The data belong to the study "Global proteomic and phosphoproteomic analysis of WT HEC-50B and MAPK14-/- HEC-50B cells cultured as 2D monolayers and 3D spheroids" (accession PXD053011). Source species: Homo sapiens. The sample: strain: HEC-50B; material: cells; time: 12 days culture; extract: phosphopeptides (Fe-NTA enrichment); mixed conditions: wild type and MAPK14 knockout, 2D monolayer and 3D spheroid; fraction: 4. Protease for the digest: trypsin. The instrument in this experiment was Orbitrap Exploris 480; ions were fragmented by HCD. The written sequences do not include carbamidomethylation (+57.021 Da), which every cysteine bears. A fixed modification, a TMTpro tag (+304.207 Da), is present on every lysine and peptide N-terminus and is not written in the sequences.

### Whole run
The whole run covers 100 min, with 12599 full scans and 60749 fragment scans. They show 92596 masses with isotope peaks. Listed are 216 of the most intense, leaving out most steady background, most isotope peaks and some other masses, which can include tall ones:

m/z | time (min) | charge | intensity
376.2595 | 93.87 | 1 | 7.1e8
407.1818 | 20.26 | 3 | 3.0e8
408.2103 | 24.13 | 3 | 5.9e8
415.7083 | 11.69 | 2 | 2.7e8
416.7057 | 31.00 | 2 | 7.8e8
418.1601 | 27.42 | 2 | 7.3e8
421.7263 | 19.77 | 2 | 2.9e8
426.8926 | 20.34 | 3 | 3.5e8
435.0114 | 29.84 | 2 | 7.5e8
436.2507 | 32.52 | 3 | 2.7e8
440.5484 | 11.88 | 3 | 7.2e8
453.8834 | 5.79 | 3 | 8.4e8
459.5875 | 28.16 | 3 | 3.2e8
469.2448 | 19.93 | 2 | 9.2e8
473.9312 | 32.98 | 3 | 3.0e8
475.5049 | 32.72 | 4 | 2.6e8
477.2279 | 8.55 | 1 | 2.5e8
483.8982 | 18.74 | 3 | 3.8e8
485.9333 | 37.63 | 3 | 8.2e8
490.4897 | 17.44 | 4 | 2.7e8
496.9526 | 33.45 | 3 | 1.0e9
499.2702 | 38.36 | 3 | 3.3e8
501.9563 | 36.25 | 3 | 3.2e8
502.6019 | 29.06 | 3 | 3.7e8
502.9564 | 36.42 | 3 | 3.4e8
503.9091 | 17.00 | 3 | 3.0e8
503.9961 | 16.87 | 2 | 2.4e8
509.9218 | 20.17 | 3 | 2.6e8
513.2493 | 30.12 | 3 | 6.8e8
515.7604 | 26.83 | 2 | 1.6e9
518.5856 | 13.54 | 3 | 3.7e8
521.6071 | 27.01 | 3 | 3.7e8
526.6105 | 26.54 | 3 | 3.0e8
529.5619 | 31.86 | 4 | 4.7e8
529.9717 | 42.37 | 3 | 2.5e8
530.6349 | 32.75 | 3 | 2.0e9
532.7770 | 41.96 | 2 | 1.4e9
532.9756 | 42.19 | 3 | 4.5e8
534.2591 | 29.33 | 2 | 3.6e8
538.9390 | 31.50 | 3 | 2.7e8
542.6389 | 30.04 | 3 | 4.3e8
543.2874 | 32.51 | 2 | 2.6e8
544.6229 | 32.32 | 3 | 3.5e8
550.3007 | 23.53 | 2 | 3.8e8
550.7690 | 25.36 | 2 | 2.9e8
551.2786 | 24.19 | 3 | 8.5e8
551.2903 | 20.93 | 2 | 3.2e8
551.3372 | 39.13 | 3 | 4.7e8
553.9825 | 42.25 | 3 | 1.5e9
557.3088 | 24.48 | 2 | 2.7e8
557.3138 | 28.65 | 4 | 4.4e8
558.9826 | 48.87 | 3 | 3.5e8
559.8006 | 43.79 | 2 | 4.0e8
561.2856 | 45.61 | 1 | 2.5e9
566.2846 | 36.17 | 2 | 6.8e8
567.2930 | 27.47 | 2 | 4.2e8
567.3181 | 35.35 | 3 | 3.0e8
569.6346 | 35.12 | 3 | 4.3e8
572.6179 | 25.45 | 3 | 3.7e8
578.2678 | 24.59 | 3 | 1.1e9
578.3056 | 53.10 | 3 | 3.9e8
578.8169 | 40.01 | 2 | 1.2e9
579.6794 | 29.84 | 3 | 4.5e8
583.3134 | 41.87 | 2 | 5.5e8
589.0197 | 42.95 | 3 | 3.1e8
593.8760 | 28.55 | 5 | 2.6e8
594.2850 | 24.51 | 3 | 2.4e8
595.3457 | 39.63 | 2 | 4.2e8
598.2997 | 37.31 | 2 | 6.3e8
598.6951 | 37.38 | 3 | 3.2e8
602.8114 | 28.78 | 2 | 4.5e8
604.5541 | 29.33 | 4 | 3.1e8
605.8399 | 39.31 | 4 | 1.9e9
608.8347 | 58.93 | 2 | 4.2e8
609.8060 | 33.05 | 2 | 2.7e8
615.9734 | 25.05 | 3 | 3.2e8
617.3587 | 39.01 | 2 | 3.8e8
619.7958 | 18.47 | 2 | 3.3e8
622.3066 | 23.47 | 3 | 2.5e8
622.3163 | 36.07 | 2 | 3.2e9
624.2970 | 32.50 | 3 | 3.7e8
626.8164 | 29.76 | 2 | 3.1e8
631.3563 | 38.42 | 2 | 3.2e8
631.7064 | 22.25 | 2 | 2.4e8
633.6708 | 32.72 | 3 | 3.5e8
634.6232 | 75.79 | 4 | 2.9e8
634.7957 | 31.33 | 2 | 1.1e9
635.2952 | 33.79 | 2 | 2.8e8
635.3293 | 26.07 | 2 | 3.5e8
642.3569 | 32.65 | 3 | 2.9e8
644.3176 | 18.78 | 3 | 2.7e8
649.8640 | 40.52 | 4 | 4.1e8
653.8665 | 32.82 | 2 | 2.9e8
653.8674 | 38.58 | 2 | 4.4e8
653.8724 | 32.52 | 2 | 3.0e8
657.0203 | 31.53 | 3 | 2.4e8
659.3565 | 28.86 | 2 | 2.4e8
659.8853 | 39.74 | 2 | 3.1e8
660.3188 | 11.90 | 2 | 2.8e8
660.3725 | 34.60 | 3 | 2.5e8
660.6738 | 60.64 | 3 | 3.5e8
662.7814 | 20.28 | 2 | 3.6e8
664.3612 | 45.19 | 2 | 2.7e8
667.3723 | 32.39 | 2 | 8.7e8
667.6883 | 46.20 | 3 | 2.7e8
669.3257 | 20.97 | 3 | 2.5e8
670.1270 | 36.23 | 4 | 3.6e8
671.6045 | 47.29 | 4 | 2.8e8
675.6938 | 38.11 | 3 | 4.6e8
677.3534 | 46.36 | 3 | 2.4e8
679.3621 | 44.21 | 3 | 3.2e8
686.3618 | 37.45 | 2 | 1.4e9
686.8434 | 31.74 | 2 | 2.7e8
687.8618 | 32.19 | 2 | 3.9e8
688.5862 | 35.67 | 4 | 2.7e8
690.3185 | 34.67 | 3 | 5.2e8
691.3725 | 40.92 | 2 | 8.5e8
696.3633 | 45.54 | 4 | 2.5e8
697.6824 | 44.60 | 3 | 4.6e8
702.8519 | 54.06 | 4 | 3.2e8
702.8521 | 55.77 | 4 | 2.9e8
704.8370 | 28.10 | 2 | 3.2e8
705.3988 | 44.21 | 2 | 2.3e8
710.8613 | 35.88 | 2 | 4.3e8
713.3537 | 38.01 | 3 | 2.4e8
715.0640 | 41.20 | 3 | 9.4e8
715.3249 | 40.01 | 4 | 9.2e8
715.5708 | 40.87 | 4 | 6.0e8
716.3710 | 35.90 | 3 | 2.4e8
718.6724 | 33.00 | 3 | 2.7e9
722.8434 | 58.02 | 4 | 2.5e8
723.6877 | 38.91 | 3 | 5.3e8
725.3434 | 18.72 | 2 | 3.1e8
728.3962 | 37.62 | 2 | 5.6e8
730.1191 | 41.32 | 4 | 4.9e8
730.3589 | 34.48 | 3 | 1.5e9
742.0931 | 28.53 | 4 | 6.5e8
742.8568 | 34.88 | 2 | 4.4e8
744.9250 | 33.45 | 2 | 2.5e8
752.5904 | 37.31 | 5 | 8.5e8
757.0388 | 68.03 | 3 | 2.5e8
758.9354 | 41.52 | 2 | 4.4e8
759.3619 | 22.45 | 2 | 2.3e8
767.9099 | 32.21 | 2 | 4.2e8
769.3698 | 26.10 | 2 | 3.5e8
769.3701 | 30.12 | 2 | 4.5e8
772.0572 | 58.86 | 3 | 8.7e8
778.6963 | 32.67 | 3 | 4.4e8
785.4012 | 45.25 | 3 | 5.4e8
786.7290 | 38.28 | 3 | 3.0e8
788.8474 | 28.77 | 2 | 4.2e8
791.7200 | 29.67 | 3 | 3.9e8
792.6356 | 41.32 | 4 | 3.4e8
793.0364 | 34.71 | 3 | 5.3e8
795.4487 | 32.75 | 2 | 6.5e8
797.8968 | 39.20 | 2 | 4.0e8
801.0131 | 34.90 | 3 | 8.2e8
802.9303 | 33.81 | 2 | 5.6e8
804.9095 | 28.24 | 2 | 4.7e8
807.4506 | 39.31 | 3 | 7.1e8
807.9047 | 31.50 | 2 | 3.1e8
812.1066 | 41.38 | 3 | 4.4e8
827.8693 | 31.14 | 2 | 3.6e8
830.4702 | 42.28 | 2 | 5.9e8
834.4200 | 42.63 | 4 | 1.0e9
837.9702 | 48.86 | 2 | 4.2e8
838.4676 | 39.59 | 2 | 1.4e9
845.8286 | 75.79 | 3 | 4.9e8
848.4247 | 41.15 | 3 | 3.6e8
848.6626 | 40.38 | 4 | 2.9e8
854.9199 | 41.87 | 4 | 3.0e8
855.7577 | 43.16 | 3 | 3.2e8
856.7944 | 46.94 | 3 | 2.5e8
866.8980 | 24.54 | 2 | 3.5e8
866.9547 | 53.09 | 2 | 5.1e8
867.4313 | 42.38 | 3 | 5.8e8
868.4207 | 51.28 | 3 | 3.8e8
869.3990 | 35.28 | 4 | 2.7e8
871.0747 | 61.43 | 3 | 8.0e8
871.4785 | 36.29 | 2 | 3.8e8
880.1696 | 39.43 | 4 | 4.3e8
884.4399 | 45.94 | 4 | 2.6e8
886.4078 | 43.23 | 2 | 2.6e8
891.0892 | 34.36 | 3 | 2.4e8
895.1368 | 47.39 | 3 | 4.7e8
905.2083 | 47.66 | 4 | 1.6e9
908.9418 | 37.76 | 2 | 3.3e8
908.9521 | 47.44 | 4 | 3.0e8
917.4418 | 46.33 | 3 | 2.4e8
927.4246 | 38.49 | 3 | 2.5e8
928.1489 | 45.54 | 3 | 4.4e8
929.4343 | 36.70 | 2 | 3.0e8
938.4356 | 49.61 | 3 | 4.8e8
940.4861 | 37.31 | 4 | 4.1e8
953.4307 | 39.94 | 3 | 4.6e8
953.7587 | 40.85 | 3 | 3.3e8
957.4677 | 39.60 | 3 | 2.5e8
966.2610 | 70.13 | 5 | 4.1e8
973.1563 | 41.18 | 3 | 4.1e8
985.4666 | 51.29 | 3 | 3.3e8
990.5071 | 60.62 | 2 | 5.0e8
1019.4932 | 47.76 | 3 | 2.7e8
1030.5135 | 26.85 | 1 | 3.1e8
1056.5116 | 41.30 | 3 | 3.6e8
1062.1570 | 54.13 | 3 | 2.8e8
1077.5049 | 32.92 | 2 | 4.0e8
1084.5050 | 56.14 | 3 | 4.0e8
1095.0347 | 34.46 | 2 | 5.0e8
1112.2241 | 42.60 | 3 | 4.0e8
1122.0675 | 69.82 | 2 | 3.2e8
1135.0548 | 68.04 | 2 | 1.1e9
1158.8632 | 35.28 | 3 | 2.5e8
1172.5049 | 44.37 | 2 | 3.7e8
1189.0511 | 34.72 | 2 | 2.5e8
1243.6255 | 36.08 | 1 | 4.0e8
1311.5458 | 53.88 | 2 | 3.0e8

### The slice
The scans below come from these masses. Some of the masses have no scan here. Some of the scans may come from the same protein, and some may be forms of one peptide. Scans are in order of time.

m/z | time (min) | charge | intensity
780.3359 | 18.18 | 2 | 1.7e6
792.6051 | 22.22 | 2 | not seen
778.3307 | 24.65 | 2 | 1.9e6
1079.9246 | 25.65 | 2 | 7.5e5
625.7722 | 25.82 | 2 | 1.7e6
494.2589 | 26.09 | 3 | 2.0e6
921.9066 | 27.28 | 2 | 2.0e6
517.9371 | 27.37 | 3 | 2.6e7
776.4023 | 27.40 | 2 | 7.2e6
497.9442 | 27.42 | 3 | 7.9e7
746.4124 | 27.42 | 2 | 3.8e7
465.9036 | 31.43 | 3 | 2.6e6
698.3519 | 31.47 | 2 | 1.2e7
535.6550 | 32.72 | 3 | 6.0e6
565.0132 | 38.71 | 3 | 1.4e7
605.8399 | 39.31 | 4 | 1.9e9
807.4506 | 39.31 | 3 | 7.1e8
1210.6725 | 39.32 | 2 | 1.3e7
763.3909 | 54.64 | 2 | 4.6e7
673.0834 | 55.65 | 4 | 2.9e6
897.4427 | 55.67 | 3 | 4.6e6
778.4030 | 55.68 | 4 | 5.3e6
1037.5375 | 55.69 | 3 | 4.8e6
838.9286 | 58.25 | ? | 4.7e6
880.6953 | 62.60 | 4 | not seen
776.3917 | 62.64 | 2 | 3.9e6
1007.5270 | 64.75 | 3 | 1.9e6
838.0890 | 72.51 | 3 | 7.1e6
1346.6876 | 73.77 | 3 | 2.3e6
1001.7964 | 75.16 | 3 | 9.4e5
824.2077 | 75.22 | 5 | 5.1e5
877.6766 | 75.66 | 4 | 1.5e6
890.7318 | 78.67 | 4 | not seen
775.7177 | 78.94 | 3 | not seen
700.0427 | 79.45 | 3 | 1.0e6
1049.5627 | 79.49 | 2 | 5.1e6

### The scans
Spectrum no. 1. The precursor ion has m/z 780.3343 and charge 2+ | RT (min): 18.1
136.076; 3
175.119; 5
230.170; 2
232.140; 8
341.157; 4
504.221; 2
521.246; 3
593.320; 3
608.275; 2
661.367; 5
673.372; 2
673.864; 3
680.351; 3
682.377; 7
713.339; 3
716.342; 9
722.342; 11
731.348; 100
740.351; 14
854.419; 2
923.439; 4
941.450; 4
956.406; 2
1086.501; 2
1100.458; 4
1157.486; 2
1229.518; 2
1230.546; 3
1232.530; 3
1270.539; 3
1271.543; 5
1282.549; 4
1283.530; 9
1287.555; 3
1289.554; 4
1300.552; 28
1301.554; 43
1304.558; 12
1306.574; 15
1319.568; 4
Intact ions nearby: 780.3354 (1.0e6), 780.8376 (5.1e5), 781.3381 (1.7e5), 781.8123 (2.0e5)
Sequence: GGSSSSSSYGS(ph)GR
Probability: 95%
Lower-ranked matches: n/a
Ion assignments: 175.119: y1, 232.140: y2, 593.320: b4, 680.351: b5, 854.419: b7, 941.450: b8, 521.246: y5-H3PO4, 608.275: y6-H3PO4, 956.406: y10-H3PO4, 1100.458: y12-H3PO4, 923.439: b8-H2O, 1086.501: b9-H2O, 1230.546: b11-H3PO4, 731.348: prec-H3PO4++, 136.076: immonium Y

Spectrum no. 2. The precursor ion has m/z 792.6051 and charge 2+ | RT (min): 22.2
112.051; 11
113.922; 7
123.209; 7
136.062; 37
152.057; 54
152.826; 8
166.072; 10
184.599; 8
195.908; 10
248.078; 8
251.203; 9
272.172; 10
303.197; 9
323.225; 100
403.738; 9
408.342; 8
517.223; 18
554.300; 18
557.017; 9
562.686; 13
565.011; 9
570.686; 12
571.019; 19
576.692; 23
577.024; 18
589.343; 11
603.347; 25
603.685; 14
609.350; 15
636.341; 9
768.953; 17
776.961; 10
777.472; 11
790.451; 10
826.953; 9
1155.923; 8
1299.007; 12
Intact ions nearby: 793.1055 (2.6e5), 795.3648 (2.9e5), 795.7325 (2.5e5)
Sequence: none found

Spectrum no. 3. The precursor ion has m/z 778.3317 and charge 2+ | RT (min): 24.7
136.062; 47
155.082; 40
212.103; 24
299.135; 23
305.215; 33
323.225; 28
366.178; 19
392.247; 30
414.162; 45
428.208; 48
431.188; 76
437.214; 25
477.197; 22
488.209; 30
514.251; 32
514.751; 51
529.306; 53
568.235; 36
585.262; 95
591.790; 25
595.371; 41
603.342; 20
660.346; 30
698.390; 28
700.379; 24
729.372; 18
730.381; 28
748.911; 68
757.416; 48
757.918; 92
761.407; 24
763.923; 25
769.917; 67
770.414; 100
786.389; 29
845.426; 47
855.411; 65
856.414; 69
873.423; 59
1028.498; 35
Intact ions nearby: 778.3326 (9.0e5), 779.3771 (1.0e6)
Sequence: SHMSGS(ph)PGPGGSN
Probability: 75%
Lower-ranked matches: SHMS(ph)GSPGPGGSN, probability 25%
Positional isomers that this scan does not fully resolve.
Ion assignments (top candidate): 431.188: y5, 488.209: y6, 585.262: y7, 392.247: b1, 529.306: b2, 660.346: b3, 414.162: y5-NH3, 568.235: y7-NH3, 729.372: b4-H2O, 786.389: b5-H2O, 873.423: b6-H3PO4, 437.214: b6-H3PO4++, 477.197: b6-H2O++, 514.251: b8-H3PO4++, 212.103: internal-GPG, 299.135: internal-PGGS, 366.178: internal-PGPGG, 305.215: whole tag

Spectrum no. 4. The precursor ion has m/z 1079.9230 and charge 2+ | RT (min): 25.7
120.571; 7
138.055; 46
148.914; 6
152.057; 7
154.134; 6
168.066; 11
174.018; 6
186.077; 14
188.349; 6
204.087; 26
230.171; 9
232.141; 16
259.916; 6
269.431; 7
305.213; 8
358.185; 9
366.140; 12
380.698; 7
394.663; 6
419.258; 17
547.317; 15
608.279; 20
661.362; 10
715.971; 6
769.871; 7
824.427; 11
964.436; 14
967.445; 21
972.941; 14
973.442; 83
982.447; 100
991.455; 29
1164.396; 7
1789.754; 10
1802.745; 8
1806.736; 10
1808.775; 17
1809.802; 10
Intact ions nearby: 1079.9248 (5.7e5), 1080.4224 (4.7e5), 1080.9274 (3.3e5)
Sequence: NQGGYGGSSSSS(ph)SYGS(ph)GR
Probability: 25%
Lower-ranked matches: NQGGYGGS(ph)SSSSSYGS(ph)GR, probability 15%; NQGGYGGSS(ph)SSSSYGS(ph)GR, probability 15%; NQGGYGGSSS(ph)SSSYGS(ph)GR, probability 15%; none of these, probability 30%
Positional isomers that this scan does not fully resolve.
Ion assignments (top candidate): 232.141: y2, 419.258: b1, 547.317: b2, 661.362: b4, 824.427: b5, 358.185: y4-H3PO4, 608.279: y6-H3PO4, 305.213: whole tag

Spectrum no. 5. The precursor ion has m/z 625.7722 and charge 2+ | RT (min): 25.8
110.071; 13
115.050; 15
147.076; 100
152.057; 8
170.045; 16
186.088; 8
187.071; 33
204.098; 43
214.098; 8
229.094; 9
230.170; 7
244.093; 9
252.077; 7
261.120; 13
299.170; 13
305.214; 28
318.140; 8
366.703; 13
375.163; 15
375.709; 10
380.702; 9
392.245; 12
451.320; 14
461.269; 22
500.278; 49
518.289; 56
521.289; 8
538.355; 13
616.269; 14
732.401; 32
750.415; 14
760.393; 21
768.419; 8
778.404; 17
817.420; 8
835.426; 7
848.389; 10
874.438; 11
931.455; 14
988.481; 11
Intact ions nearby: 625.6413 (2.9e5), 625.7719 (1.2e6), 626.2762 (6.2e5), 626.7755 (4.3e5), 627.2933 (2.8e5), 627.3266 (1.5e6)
Sequence: SS(ph)GPYGGGGQ
Probability: 98%
Lower-ranked matches: n/a
Ion assignments: 147.076: y1, 204.098: y2, 261.120: y3, 318.140: y4, 375.163: y5, 392.245: b1, 616.269: b3, 186.088: y2-H2O, 187.071: y2-NH3, 244.093: y3-NH3, 461.269: b2-H3PO4, 518.289: b3-H3PO4, 778.404: b5-H3PO4, 835.426: b6-H3PO4, 115.050: internal-GG, 229.094: internal-GGGG, 305.214: whole tag

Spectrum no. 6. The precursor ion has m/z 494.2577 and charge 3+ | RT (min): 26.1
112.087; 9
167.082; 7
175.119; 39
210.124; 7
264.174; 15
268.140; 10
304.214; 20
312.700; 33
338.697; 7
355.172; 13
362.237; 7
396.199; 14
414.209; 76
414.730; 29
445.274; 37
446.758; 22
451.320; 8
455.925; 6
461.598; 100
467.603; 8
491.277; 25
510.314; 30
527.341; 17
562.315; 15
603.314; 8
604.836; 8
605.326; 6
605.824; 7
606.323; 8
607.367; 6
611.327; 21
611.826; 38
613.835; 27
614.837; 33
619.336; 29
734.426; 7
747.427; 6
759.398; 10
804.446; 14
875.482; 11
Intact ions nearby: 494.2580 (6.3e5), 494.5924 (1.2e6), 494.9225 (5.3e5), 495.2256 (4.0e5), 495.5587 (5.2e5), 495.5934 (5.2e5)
Sequence: GEAGAS(ph)PPVRR
Probability: 99%
Lower-ranked matches: n/a
Ion assignments: 175.119: y1, 527.341: y4, 264.174: y4++, 312.700: y5++, 396.199: y6++, 362.237: b1, 491.277: b2, 562.315: b3, 619.336: b4, 510.314: y4-NH3, 607.367: y5-NH3, 446.758: y9-H3PO4++, 759.398: b6-H3PO4, 604.836: b10-H3PO4++, 461.598: prec-H3PO4+++, 112.087: immonium R-NH3

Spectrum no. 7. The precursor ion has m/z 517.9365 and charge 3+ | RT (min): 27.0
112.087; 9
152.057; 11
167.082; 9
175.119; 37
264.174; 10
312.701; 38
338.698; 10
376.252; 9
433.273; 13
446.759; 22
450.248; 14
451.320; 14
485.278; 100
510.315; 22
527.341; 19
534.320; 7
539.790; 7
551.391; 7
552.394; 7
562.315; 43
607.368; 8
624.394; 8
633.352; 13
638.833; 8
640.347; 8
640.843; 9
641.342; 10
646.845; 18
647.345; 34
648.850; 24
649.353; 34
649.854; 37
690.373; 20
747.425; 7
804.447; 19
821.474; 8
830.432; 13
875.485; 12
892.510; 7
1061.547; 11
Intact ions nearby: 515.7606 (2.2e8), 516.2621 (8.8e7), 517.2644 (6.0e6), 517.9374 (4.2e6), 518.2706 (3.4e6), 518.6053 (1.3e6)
Relative to scan 6, this peptide measures about 71.04 Da heavier. Recurring here: scan 6's y1, y4, y4++ and y5++. Shifted by that mass: that scan's b1 to 433.273 (b2 here), b2 to 562.315 (b3 here), b3 to 633.352 (b4 here), b4 to 690.373 (b5 here).
Sequence: AGEAGAS(ph)PPVRR
Probability: 99%
Lower-ranked matches: n/a
Ion assignments: 175.119: y1, 527.341: y4, 264.174: y4++, 624.394: y5, 312.701: y5++, 376.252: b1, 433.273: b2, 562.315: b3, 633.352: b4, 690.373: b5, 510.315: y4-NH3, 607.368: y5-NH3, 821.474: y8-H3PO4, 892.510: y9-H3PO4, 446.759: y9-H3PO4++, 539.790: y11-H3PO4++, 830.432: b7-H3PO4, 534.320: a3, 485.278: prec-H3PO4+++, 112.087: immonium R-NH3

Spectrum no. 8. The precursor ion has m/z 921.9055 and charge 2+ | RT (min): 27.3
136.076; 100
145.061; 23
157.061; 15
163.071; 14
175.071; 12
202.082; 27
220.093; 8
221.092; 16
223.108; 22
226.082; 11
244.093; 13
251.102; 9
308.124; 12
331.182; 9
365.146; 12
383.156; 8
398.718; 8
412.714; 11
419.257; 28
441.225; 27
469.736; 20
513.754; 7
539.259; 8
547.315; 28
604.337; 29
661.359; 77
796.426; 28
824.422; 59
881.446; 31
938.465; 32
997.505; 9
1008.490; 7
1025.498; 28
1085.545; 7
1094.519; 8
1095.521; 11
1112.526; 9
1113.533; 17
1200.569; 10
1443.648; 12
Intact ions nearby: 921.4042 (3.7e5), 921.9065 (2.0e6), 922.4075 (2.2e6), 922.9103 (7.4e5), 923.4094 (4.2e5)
Sequence: NQGGYGGSSSSSSYGSG
Probability: 99%
Lower-ranked matches: n/a
Ion assignments: 163.071: y2, 220.093: y3, 383.156: y4, 419.257: b1, 547.315: b2, 604.337: b3, 661.359: b4, 824.422: b5, 881.446: b6, 938.465: b7, 1025.498: b8, 1112.526: b9, 145.061: y2-H2O, 202.082: y3-H2O, 365.146: y4-H2O, 1094.519: b9-H2O, 796.426: a5, 997.505: a8, 157.061: internal-SS-H2O, 175.071: internal-SS, 221.092: internal-GY, 223.108: internal-SY-CO, 251.102: internal-SY, 308.124: internal-SYG, 136.076: immonium Y

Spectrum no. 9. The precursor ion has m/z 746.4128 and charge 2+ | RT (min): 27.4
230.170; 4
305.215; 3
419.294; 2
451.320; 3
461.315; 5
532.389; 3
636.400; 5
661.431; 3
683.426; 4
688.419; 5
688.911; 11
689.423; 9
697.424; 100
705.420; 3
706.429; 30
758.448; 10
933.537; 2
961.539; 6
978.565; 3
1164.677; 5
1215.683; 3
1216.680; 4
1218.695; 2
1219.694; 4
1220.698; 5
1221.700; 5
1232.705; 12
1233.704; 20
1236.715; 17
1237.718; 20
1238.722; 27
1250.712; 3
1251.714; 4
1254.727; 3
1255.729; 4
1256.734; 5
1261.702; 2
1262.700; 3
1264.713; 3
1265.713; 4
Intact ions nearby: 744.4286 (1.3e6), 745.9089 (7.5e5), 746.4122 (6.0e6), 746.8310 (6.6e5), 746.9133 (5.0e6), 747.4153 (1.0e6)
Sequence: RVES(ph)GGAK
Probability: 99%
Lower-ranked matches: n/a
Ion assignments: 451.320: y1, 636.400: y4, 461.315: b1, 689.423: b3, 705.420: y5-H3PO4, 933.537: y7-H3PO4, 758.448: b4-H3PO4, 532.389: a2, 661.431: a3, 697.424: prec-H3PO4++, 305.215: whole tag

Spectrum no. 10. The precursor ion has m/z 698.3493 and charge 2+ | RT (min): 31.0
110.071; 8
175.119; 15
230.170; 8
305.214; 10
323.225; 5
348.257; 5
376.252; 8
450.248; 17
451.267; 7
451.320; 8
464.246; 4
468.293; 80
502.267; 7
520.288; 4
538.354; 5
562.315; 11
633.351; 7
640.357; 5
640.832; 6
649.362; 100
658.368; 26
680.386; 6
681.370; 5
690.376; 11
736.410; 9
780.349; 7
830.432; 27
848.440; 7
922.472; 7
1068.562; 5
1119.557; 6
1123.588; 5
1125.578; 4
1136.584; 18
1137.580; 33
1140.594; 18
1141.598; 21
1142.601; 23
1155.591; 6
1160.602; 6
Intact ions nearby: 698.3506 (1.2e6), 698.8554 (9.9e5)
Compared with scan 7, the neutral mass is about 156.10 Da lighter. The peaks in common include scan 7's b1, b3, b4, b5 and y1. Moved by the same mass: scan 7's y5 to 468.293 (y4 here).
Sequence: AGEAGAS(ph)PPVR
Probability: 99%
Lower-ranked matches: n/a
Ion assignments: 175.119: y1, 468.293: y4, 376.252: b1, 562.315: b3, 633.351: b4, 690.376: b5, 451.267: y4-NH3, 736.410: y8-H3PO4, 922.472: y10-H3PO4, 830.432: b7-H3PO4, 348.257: a1, 649.362: prec-H3PO4++, 305.214: whole tag

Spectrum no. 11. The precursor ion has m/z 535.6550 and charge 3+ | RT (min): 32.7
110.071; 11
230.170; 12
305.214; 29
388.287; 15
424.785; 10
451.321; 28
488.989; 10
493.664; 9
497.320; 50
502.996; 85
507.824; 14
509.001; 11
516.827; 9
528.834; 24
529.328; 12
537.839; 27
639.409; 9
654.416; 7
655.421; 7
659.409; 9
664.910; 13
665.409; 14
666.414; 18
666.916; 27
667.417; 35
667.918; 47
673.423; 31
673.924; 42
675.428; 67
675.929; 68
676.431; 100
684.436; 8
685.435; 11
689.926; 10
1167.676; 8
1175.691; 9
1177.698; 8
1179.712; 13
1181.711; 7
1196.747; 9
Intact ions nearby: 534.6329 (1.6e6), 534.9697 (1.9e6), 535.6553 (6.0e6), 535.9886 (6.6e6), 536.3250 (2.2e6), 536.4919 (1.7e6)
Sequence: AVSRLS(ph)RK
Probability: 60%
Lower-ranked matches: AVS(ph)RLSRK, probability 30%
Positional isomers that this scan does not fully resolve.
Ion assignments (top candidate): 451.321: y1, 676.431: y3-H3PO4, 516.827: y6-H3PO4++, 528.834: b7-H3PO4++, 502.996: prec-H3PO4+++, 305.214: whole tag

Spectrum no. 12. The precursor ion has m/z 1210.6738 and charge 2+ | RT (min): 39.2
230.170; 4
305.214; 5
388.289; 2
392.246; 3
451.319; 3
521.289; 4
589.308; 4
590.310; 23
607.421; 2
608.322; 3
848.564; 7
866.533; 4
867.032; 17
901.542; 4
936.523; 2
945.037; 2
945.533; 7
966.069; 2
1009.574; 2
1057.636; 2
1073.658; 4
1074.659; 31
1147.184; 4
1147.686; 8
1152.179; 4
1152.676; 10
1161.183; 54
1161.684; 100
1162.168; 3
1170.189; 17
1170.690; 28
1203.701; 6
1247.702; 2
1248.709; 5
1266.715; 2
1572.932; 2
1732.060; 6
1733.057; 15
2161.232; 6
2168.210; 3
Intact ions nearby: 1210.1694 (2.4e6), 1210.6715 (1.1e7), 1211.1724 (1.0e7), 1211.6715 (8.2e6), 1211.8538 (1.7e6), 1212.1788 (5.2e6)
Sequence: SES(ph)PKEPEQLRK
Probability: 99%
Lower-ranked matches: n/a
Ion assignments: 451.319: y1, 607.421: y2, 848.564: y4, 1074.659: y6, 1203.701: y7, 1733.057: y9, 867.032: y9++, 392.246: b1, 521.289: b2, 1057.636: y6-NH3, 901.542: y10-H3PO4++, 966.069: y11-H3PO4++, 590.310: b3-H3PO4, 1248.709: b6-H3PO4, 936.523: b11-H3PO4++, 1161.684: prec-H3PO4++, 305.214: whole tag

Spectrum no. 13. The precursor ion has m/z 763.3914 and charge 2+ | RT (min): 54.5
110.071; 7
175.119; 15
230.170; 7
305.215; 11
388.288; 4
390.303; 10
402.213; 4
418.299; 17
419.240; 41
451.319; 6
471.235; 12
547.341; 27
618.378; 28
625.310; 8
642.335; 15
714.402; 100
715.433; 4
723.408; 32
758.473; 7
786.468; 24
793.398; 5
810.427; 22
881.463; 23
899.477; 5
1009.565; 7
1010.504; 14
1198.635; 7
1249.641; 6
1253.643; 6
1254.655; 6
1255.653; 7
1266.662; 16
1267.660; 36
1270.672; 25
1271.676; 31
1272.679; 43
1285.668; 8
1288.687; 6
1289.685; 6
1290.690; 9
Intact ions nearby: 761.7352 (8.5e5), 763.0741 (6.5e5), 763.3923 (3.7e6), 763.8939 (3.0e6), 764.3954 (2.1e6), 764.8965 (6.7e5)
Sequence: LEAPAPGS(ph)PFR
Probability: 99%
Lower-ranked matches: n/a
Ion assignments: 175.119: y1, 419.240: y3, 418.299: b1, 547.341: b2, 618.378: b3, 715.433: b4, 786.468: b5, 402.213: y3-NH3, 642.335: y6-H3PO4, 810.427: y8-H3PO4, 881.463: y9-H3PO4, 1010.504: y10-H3PO4, 1009.565: b8-H3PO4, 390.303: a1, 758.473: a5, 714.402: prec-H3PO4++, 305.215: whole tag

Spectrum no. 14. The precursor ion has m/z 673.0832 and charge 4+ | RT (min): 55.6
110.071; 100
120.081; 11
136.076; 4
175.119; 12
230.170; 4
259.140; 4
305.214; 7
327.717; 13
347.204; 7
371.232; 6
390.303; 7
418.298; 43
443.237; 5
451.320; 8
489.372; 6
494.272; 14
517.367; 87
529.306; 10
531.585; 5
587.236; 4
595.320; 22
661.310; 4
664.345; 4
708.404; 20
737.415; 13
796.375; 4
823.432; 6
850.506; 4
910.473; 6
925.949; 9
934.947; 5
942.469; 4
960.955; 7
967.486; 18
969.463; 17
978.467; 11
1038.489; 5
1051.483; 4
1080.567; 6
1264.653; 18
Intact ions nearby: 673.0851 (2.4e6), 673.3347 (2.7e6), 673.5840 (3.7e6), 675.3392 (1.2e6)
Sequence: LVHSGSGCRS(ph)PSLGSDLTFATR
Probability: 80%
Lower-ranked matches: LVHSGS(ph)GCRSPSLGSDLTFATR, probability 10%
Positional isomers that this scan does not fully resolve.
Ion assignments (top candidate): 175.119: y1, 347.204: y3, 494.272: y4, 595.320: y5, 708.404: y6, 823.432: y7, 967.486: y9, 1080.567: y10, 1264.653: y12, 418.298: b1, 517.367: b2, 327.717: b3++, 371.232: b4++, 661.310: b16+++, 259.140: y2-NH3, 925.949: y18-H3PO4++, 969.463: y19-H3PO4++, 664.345: b10-H3PO4++, 796.375: b12-H2O++, 942.469: b16-H3PO4++, 390.303: a1, 489.372: a2, 110.071: immonium H, 120.081: immonium F, 305.214: whole tag

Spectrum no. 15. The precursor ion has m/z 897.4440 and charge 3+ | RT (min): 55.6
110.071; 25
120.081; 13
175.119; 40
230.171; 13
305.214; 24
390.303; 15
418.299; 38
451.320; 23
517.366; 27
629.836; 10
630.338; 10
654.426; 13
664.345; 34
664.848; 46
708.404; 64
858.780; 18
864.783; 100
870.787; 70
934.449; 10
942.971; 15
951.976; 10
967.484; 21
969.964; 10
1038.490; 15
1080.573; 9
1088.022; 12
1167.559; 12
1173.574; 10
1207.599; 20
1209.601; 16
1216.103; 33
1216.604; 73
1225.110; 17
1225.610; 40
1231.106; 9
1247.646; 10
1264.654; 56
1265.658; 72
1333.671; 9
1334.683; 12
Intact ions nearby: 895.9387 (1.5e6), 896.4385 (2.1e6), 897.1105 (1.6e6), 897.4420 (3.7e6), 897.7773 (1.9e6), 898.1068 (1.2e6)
Sequence: LVHSGSGCRS(ph)PSLGSDLTFATR picked at isotope +1
Probability: 90%
Lower-ranked matches: n/a
Ion assignments: 175.119: y1, 708.404: y6, 967.484: y9, 1080.573: y10, 1264.654: y12, 418.299: b1, 517.366: b2, 654.426: b3, 629.836: b9++, 1333.671: y13-H3PO4, 664.345: b10-H3PO4++, 390.303: a1, 110.071: immonium H, 120.081: immonium F, 305.214: whole tag, 630.338: b9++ M+1, 664.848: b10-H3PO4++ M+1, 1265.658: y12 M+1, 1334.683: y13-H3PO4 M+1

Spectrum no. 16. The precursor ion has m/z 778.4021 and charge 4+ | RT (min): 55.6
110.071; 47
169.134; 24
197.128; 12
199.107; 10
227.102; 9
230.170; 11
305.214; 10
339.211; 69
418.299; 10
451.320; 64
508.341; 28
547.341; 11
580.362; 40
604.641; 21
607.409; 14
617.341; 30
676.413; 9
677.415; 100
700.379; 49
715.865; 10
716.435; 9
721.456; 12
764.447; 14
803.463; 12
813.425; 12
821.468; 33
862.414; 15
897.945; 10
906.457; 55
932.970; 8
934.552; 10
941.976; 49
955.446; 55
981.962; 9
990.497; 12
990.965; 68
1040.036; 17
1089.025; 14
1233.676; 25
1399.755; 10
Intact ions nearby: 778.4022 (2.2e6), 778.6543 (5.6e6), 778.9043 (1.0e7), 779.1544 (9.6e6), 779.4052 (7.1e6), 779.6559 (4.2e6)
Sequence: LEQTSVRDPS(ph)PEADAPVLGSPEK
Probability: 99%
Lower-ranked matches: n/a
Ion assignments: 451.320: y1, 580.362: y2, 677.415: y3, 339.211: y3++, 764.447: y4, 821.468: y5, 934.552: y6, 418.299: b1, 547.341: b2, 1233.676: b8, 617.341: b8++, 862.414: b12++, 955.446: b14++, 990.965: b15++, 1089.025: b17++, 803.463: y5-H2O, 1399.755: b10-H3PO4, 700.379: b10-H3PO4++, 813.425: b12-H3PO4++, 906.457: b14-H3PO4++, 941.976: b15-H3PO4++, 981.962: b15-H2O++, 990.497: b16-H3PO4++, 1040.036: b17-H3PO4++, 169.134: internal-PV-CO, 197.128: internal-PV, 199.107: internal-PE-CO, 227.102: internal-PE, 305.214: whole tag

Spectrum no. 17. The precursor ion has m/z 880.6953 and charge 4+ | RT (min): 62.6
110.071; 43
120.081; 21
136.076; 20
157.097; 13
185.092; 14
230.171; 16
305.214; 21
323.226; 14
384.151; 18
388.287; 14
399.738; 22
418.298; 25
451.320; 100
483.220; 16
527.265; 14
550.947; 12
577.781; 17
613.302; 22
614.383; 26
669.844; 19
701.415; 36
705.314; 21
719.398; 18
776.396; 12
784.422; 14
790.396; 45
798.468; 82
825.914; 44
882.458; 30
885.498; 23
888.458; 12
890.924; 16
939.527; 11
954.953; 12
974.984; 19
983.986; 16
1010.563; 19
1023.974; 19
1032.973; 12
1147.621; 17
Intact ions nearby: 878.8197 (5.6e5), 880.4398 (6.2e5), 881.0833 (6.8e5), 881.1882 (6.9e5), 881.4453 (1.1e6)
Sequence: LWYTAAHHTS(ph)LDQSSPPLSGTSPSYK
Probability: 55%
Lower-ranked matches: LWYTAAHHT(ph)SLDQSSPPLSGTSPSYK, probability 40%
Positional isomers that this scan does not fully resolve.
Ion assignments (top candidate): 451.320: y1, 614.383: y2, 701.415: y3, 798.468: y4, 399.738: y4++, 885.498: y5, 719.398: y11++, 418.298: b1, 939.527: b5, 1010.563: b6, 1147.621: b7, 890.924: b12++, 954.953: b13++, 784.422: b11-H3PO4++, 1032.973: b15-H2O++, 157.097: internal-SP-CO, 185.092: internal-SP, 110.071: immonium H, 136.076: immonium Y, 305.214: whole tag

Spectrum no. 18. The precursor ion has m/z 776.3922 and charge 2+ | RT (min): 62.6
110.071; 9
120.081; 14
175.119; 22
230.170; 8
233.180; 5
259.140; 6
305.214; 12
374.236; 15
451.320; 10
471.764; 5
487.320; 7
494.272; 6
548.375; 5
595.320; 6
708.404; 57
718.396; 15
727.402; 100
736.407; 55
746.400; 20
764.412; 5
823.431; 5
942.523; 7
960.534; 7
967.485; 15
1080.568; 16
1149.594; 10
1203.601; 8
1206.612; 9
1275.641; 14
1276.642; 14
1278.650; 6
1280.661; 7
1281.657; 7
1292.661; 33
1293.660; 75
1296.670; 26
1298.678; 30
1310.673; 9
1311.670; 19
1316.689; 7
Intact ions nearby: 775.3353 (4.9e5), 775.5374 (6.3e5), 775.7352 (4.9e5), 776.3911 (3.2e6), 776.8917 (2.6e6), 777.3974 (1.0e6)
Sequence: S(ph)LGSDLTFATR
Probability: 99%
Lower-ranked matches: n/a
Ion assignments: 175.119: y1, 494.272: y4, 595.320: y5, 708.404: y6, 823.431: y7, 967.485: y9, 1080.568: y10, 259.140: y2-NH3, 487.320: b2-H3PO4, 746.400: b5-H3PO4, 960.534: b7-H3PO4, 727.402: prec-H3PO4++, 120.081: immonium F, 305.214: whole tag

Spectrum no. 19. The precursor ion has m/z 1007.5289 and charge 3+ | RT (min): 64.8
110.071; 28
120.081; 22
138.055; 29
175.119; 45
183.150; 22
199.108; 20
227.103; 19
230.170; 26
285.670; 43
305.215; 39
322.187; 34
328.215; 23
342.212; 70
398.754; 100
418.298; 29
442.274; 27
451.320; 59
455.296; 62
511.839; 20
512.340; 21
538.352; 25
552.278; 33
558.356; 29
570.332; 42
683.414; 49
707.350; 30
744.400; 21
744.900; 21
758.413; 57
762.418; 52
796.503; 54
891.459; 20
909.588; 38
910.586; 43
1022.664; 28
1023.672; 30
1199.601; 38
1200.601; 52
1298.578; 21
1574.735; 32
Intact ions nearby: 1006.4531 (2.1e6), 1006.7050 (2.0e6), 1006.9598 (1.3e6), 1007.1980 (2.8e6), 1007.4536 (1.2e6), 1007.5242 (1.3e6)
Sequence: HQILLLASQNADLPTSSS(ph)PSQGTLR picked at isotope +2
Probability: 50%
Lower-ranked matches: HQILLLASQNADLPTS(ph)SSPSQGTLR picked at isotope +2, probability 10%; HQILLLASQNADLPTSS(ph)SPSQGTLR picked at isotope +2, probability 10%; HQILLLASQNADLPT(ph)SSSPSQGTLR picked at isotope +2, probability 5%; none of these, probability 25%
Positional isomers that this scan does not fully resolve.
Ion assignments (top candidate): 175.119: y1, 758.413: y7, 442.274: b1, 570.332: b2, 285.670: b2++, 683.414: b3, 342.212: b3++, 796.503: b4, 398.754: b4++, 909.588: b5, 455.296: b5++, 1022.664: b6, 511.839: b6++, 1199.601: y12-H3PO4, 538.352: b7-H2O++, 199.108: internal-PT, 110.071: immonium H, 305.215: whole tag, 512.340: b6++ M+1, 910.586: b5 M+1, 1023.672: b6 M+1, 1200.601: y12-H3PO4 M+1

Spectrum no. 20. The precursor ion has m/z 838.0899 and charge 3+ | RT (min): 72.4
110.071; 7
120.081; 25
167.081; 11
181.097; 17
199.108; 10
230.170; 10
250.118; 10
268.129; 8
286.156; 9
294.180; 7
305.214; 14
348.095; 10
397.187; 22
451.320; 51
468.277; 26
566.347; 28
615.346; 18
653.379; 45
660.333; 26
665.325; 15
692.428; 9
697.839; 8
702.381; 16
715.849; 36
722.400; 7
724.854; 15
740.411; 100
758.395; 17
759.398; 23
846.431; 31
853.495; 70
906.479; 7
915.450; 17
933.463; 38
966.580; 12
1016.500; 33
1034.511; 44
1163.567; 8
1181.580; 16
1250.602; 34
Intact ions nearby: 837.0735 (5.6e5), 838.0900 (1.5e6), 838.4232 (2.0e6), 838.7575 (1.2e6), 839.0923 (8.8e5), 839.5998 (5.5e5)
Sequence: YFSGSSTFS(ph)PTILSSDK
Probability: 85%
Lower-ranked matches: YFSGSSTFSPT(ph)ILSSDK, probability 10%
Positional isomers that this scan does not fully resolve.
Ion assignments (top candidate): 451.320: y1, 566.347: y2, 653.379: y3, 740.411: y4, 853.495: y5, 966.580: y6, 468.277: b1, 615.346: b2, 702.381: b3, 759.398: b4, 846.431: b5, 933.463: b6, 1034.511: b7, 1181.580: b8, 722.400: y4-H2O, 915.450: b6-H2O, 1016.500: b7-H2O, 1163.567: b8-H2O, 1250.602: b9-H3PO4, 181.097: internal-PT-H2O, 199.108: internal-PT, 120.081: immonium F, 305.214: whole tag

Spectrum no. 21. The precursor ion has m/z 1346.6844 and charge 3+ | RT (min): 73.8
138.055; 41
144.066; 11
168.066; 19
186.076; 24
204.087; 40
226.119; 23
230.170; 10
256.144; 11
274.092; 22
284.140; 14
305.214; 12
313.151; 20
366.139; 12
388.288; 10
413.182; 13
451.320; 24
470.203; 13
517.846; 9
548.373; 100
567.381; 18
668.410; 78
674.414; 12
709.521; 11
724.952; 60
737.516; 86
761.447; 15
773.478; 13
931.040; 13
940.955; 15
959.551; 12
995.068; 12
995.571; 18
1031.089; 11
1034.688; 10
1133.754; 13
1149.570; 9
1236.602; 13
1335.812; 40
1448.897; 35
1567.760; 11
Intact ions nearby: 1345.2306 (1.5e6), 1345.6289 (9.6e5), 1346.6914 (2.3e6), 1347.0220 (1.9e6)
Sequence: KPSLVSDLPWEGAAPQSPSFSGSEDSGS(ph)PK picked at isotope +1
Probability: 95%
Lower-ranked matches: n/a
Ion assignments: 451.320: y1, 548.373: y2, 737.516: b1, 1034.688: b4, 517.846: b4++, 1133.754: b5, 567.381: b5++, 1335.812: b7, 668.410: b7++, 1448.897: b8, 724.952: b8++, 773.478: b9++, 931.040: b11++, 959.551: b12++, 995.068: b13++, 674.414: y4-H3PO4, 761.447: y5-H3PO4, 1149.570: y9-H3PO4, 1236.602: y10-H3PO4, 1567.760: y13-H3PO4, 709.521: a1, 226.119: internal-PQ, 256.144: internal-PW-CO, 284.140: internal-PW, 313.151: internal-PQS, 413.182: internal-PWE, 470.203: internal-PWEG, 305.214: whole tag, 995.571: b13++ M+1

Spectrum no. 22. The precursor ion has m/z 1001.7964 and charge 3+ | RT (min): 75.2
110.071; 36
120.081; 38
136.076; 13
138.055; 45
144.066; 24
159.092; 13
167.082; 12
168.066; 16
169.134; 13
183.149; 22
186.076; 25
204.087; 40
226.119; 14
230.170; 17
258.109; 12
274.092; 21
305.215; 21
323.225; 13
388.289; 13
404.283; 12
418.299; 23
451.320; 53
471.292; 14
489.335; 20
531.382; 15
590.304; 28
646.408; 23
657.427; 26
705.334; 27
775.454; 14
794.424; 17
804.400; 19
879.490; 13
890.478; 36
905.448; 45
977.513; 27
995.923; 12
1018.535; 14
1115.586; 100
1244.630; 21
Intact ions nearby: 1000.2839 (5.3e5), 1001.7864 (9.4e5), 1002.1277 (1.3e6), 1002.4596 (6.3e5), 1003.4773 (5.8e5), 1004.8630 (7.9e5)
Sequence: ILDEDSWS(ph)DGEQEPITVDQTWR
Probability: 85%
Lower-ranked matches: none of these, probability 15%
Ion assignments: 590.304: y4, 705.334: y5, 804.400: y6, 905.448: y7, 1018.535: y8, 1115.586: y9, 1244.630: y10, 418.299: b1, 531.382: b2, 646.408: b3, 775.454: b4, 890.478: b5, 977.513: b6, 258.109: internal-EQ, 159.092: immonium W, 305.215: whole tag

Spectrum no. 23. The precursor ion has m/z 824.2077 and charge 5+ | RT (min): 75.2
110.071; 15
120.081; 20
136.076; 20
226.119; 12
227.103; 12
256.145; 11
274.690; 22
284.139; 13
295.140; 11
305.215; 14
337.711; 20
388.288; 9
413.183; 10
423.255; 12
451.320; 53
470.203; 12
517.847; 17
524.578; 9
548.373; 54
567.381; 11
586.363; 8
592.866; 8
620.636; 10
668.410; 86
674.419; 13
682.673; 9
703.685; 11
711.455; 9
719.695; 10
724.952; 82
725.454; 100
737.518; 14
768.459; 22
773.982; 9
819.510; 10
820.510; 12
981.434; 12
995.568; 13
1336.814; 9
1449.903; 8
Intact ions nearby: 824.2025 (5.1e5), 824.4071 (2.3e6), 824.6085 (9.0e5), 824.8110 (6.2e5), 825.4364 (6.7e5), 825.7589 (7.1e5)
Sequence: KPSLVSDLPWEGAAPQS(ph)PSFSGSEDSGS(ph)PK
Probability: 35%
Lower-ranked matches: KPSLVSDLPWEGAAPQSPSFSGSEDS(ph)GS(ph)PK, probability 20%; KPSLVSDLPWEGAAPQSPSFS(ph)GSEDSGS(ph)PK, probability 10%; KPSLVSDLPWEGAAPQSPSFSGS(ph)EDSGS(ph)PK, probability 10%; none of these, probability 25%
Positional isomers that this scan does not fully resolve.
Ion assignments (top candidate): 451.320: y1, 548.373: y2, 274.690: y2++, 737.518: b1, 517.847: b4++, 567.381: b5++, 668.410: b7++, 724.952: b8++, 674.419: y4-H3PO4, 337.711: y4-H3PO4++, 226.119: internal-PQ, 256.145: internal-PW-CO, 284.139: internal-PW, 413.183: internal-PWE, 470.203: internal-PWEG, 120.081: immonium F, 305.215: whole tag, 725.454: b8++ M+1

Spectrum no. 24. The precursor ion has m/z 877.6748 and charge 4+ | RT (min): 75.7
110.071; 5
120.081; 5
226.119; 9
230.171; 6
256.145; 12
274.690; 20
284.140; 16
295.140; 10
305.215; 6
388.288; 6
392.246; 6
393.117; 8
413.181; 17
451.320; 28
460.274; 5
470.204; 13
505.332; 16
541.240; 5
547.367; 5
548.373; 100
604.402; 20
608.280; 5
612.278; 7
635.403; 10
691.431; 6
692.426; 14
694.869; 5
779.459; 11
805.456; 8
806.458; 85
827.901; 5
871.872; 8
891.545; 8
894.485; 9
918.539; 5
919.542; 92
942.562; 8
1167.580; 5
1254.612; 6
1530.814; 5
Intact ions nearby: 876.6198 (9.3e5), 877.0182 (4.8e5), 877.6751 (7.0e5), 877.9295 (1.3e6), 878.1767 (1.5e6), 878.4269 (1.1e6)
Sequence: SLVSDLPWEGAAPQS(ph)PSFSGSEDSGSPK
Probability: 80%
Lower-ranked matches: SLVSDLPWEGAAPQSPS(ph)FSGSEDSGSPK, probability 20%
Positional isomers that this scan does not fully resolve.
Ion assignments (top candidate): 451.320: y1, 548.373: y2, 274.690: y2++, 635.403: y3, 692.426: y4, 779.459: y5, 894.485: y6, 1167.580: y9, 1254.612: y10, 392.246: b1, 505.332: b2, 604.402: b3, 691.431: b4, 806.458: b5, 919.542: b6, 1530.814: b12, 827.901: y14-H3PO4++, 891.545: a6, 226.119: internal-PQ, 256.145: internal-PW-CO, 284.140: internal-PW, 393.117: internal-PQS(ph), 413.181: internal-PWE, 470.204: internal-PWEG, 541.240: internal-PWEGA, 612.278: internal-PWEGAA, 120.081: immonium F, 305.215: whole tag

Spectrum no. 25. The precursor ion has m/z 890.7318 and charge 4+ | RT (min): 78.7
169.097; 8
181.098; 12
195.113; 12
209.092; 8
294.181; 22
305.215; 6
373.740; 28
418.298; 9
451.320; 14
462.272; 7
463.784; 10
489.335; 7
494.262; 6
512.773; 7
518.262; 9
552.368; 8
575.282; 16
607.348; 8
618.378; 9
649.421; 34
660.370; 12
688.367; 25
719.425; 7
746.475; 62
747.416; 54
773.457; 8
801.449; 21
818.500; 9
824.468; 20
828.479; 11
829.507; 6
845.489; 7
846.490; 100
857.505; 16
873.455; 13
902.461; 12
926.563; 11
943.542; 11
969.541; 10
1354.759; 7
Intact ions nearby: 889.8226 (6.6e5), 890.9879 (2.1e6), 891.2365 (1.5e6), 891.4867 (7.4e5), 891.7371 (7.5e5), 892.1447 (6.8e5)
Sequence: LAEEVPPPPEGLIPAPPVPETTPT(ph)PPTK
Probability: 99%
Lower-ranked matches: n/a
Ion assignments: 451.320: y1, 552.368: y2, 649.421: y3, 746.475: y4, 373.740: y4++, 512.773: y6++, 873.455: y13++, 418.298: b1, 489.335: b2, 618.378: b3, 747.416: b4, 846.490: b5, 943.542: b6, 829.507: y5-H3PO4, 926.563: y6-H3PO4, 463.784: y6-H3PO4++, 1354.759: y10-H3PO4, 824.468: y13-H3PO4++, 828.479: b5-H2O, 719.425: a4, 818.500: a5, 169.097: internal-PA, 195.113: internal-PP, 294.181: internal-VPP, 462.272: internal-PAPPV, 494.262: internal-PPEGL, 518.262: internal-PPPPE, 575.282: internal-PPPPEG, 607.348: internal-PPEGLI, 305.215: whole tag

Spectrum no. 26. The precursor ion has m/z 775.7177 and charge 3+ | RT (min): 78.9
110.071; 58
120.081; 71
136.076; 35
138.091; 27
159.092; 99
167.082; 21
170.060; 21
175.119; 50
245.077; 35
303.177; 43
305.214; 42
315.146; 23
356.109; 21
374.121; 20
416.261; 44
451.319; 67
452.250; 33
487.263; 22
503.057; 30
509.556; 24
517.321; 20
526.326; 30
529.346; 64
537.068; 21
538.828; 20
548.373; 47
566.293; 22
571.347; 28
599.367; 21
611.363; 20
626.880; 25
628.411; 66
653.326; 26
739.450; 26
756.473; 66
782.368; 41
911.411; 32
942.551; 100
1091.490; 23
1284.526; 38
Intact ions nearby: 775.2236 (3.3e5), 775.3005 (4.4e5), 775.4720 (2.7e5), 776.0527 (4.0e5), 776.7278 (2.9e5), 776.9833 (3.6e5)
Sequence: M(ox)NSEEEDEVWQVIIGAR
Probability: 99%
Lower-ranked matches: n/a
Ion assignments: 175.119: y1, 303.177: y3, 416.261: y4, 529.346: y5, 628.411: y6, 756.473: y7, 942.551: y8, 452.250: b1, 566.293: b2, 653.326: b3, 782.368: b4, 911.411: b5, 1284.526: b8, 739.450: y7-NH3, 1091.490: b7-CH4SO, 245.077: internal-ED, 315.146: internal-WQ, 356.109: internal-EED-H2O, 374.121: internal-EED, 159.092: immonium W, 305.214: whole tag

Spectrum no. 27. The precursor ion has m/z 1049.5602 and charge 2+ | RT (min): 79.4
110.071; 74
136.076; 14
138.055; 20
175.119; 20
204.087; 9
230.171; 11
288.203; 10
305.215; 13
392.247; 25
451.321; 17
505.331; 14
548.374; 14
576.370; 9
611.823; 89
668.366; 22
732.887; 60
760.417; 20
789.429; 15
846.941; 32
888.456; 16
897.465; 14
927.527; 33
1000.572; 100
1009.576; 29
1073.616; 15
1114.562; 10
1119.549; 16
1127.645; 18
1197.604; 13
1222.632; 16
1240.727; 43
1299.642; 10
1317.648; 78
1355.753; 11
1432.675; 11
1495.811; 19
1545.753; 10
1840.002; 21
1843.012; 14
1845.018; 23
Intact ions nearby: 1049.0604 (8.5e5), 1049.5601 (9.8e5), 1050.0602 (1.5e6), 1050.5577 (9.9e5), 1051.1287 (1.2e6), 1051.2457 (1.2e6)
Sequence: SIAS(ph)DISLPIATQELR
Probability: 99%
Lower-ranked matches: n/a
Ion assignments: 175.119: y1, 288.203: y2, 927.527: y8, 1127.645: y10, 1240.727: y11, 1355.753: y12, 392.247: b1, 505.331: b2, 576.370: b3, 1495.811: y14-H3PO4, 760.417: b5-H3PO4, 1073.616: b8-H3PO4, 548.374: a3, 1000.572: prec-H3PO4++, 305.215: whole tag

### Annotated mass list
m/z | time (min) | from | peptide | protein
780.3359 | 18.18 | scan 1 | GGSSSSSSYGS(ph)GR | HNRNPA1 (or a close relative)
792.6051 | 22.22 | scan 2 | unknown | -
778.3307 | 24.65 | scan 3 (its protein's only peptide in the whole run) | SHMSGS(ph)PGPGGSN (site uncertain) | ESYT2 (rests on one peptide)
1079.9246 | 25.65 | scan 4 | NQGGYGGSSSSS(ph)SYGS(ph)GR (only a guess) | HNRNPA1 (or a close relative), if the peptide is right
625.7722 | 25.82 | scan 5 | SS(ph)GPYGGGGQ | HNRNPA1 (or a close relative)
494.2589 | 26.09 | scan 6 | GEAGAS(ph)PPVRR | SNTB2
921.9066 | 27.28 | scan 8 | NQGGYGGSSSSSSYGSG | HNRNPA1 (or a close relative)
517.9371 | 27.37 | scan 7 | AGEAGAS(ph)PPVRR | SNTB2
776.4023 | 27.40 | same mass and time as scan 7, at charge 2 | AGEAGAS(ph)PPVRR | SNTB2
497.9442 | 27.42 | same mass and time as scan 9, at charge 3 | RVES(ph)GGAK | CASC3
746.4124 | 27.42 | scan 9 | RVES(ph)GGAK | CASC3
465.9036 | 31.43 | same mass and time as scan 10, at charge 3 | AGEAGAS(ph)PPVR | SNTB2
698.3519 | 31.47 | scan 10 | AGEAGAS(ph)PPVR | SNTB2
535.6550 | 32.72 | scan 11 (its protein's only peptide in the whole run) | AVSRLS(ph)RK (site uncertain) | RGS10 (rests on one peptide)
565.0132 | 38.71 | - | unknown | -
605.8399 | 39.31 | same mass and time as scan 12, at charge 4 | SES(ph)PKEPEQLRK | HNRNPA1 (or a close relative)
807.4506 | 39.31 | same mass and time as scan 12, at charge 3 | SES(ph)PKEPEQLRK | HNRNPA1 (or a close relative)
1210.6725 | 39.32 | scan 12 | SES(ph)PKEPEQLRK | HNRNPA1 (or a close relative)
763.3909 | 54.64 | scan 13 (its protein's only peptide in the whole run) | LEAPAPGS(ph)PFR | KIF13B (rests on one peptide)
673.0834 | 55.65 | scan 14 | LVHSGSGCRS(ph)PSLGSDLTFATR (site uncertain) | SNTB2
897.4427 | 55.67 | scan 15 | LVHSGSGCRS(ph)PSLGSDLTFATR picked at isotope +1 | SNTB2
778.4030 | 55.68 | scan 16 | LEQTSVRDPS(ph)PEADAPVLGSPEK | CASC3
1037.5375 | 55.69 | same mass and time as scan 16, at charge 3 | LEQTSVRDPS(ph)PEADAPVLGSPEK | CASC3
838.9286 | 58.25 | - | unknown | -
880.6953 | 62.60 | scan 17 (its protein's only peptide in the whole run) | LWYTAAHHTS(ph)LDQSSPPLSGTSPSYK (site uncertain) | HDAC9 (rests on one peptide)
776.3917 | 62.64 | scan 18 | S(ph)LGSDLTFATR | SNTB2
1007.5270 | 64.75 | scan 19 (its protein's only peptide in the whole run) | HQILLLASQNADLPTSSS(ph)PSQGTLR picked at isotope +2 (site uncertain) | SALL1 (rests on one peptide)
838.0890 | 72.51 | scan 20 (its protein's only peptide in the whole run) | YFSGSSTFS(ph)PTILSSDK (site uncertain) | KIF21A (rests on one peptide)
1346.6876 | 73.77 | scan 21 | KPSLVSDLPWEGAAPQSPSFSGSEDSGS(ph)PK picked at isotope +1 | SNTB2
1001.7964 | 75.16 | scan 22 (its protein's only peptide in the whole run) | ILDEDSWS(ph)DGEQEPITVDQTWR | KANSL2 (rests on one peptide)
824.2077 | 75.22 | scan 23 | KPSLVSDLPWEGAAPQS(ph)PSFSGSEDSGS(ph)PK (only a guess) | SNTB2, if the peptide is right
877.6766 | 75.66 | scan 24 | SLVSDLPWEGAAPQS(ph)PSFSGSEDSGSPK (site uncertain) | SNTB2
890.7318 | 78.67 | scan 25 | LAEEVPPPPEGLIPAPPVPETTPT(ph)PPTK | CASC3
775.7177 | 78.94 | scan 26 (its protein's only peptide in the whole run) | M(ox)NSEEEDEVWQVIIGAR | DIABLO (rests on one peptide)
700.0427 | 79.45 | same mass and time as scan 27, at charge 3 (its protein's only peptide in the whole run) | SIAS(ph)DISLPIATQELR | ESYT2 (rests on one peptide)
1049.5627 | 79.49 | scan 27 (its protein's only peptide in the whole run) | SIAS(ph)DISLPIATQELR | ESYT2 (rests on one peptide)

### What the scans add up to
- Scans 1, 5, 8 and 12: 4 peptides of Heterogeneous nuclear ribonucleoprotein A1 (HNRNPA1, P09651). These scans cover residues 4-15, 337-346 and 353-370 of its 372 residues. Each could also come from a close relative. Scan 4 may belong here too.
- Scans 3 and 27: 2 peptides of Extended synaptotagmin-2 (ESYT2, A0FGR8). These scans cover residues 688-700 and 755-770 of its 921 residues.
- Scans 6, 7, 10, 14, 15, 18, 21 and 24: 7 peptides of Beta-2-syntrophin (SNTB2, Q13425). These scans cover residues 104-115, 206-235 and 384-405 of its 540 residues. Scan 23 may belong here too.
- Scans 9, 16 and 25: 3 peptides of Protein CASC3 (CASC3, O15234). These scans cover residues 63-70, 354-376 and 420-447 of its 703 residues.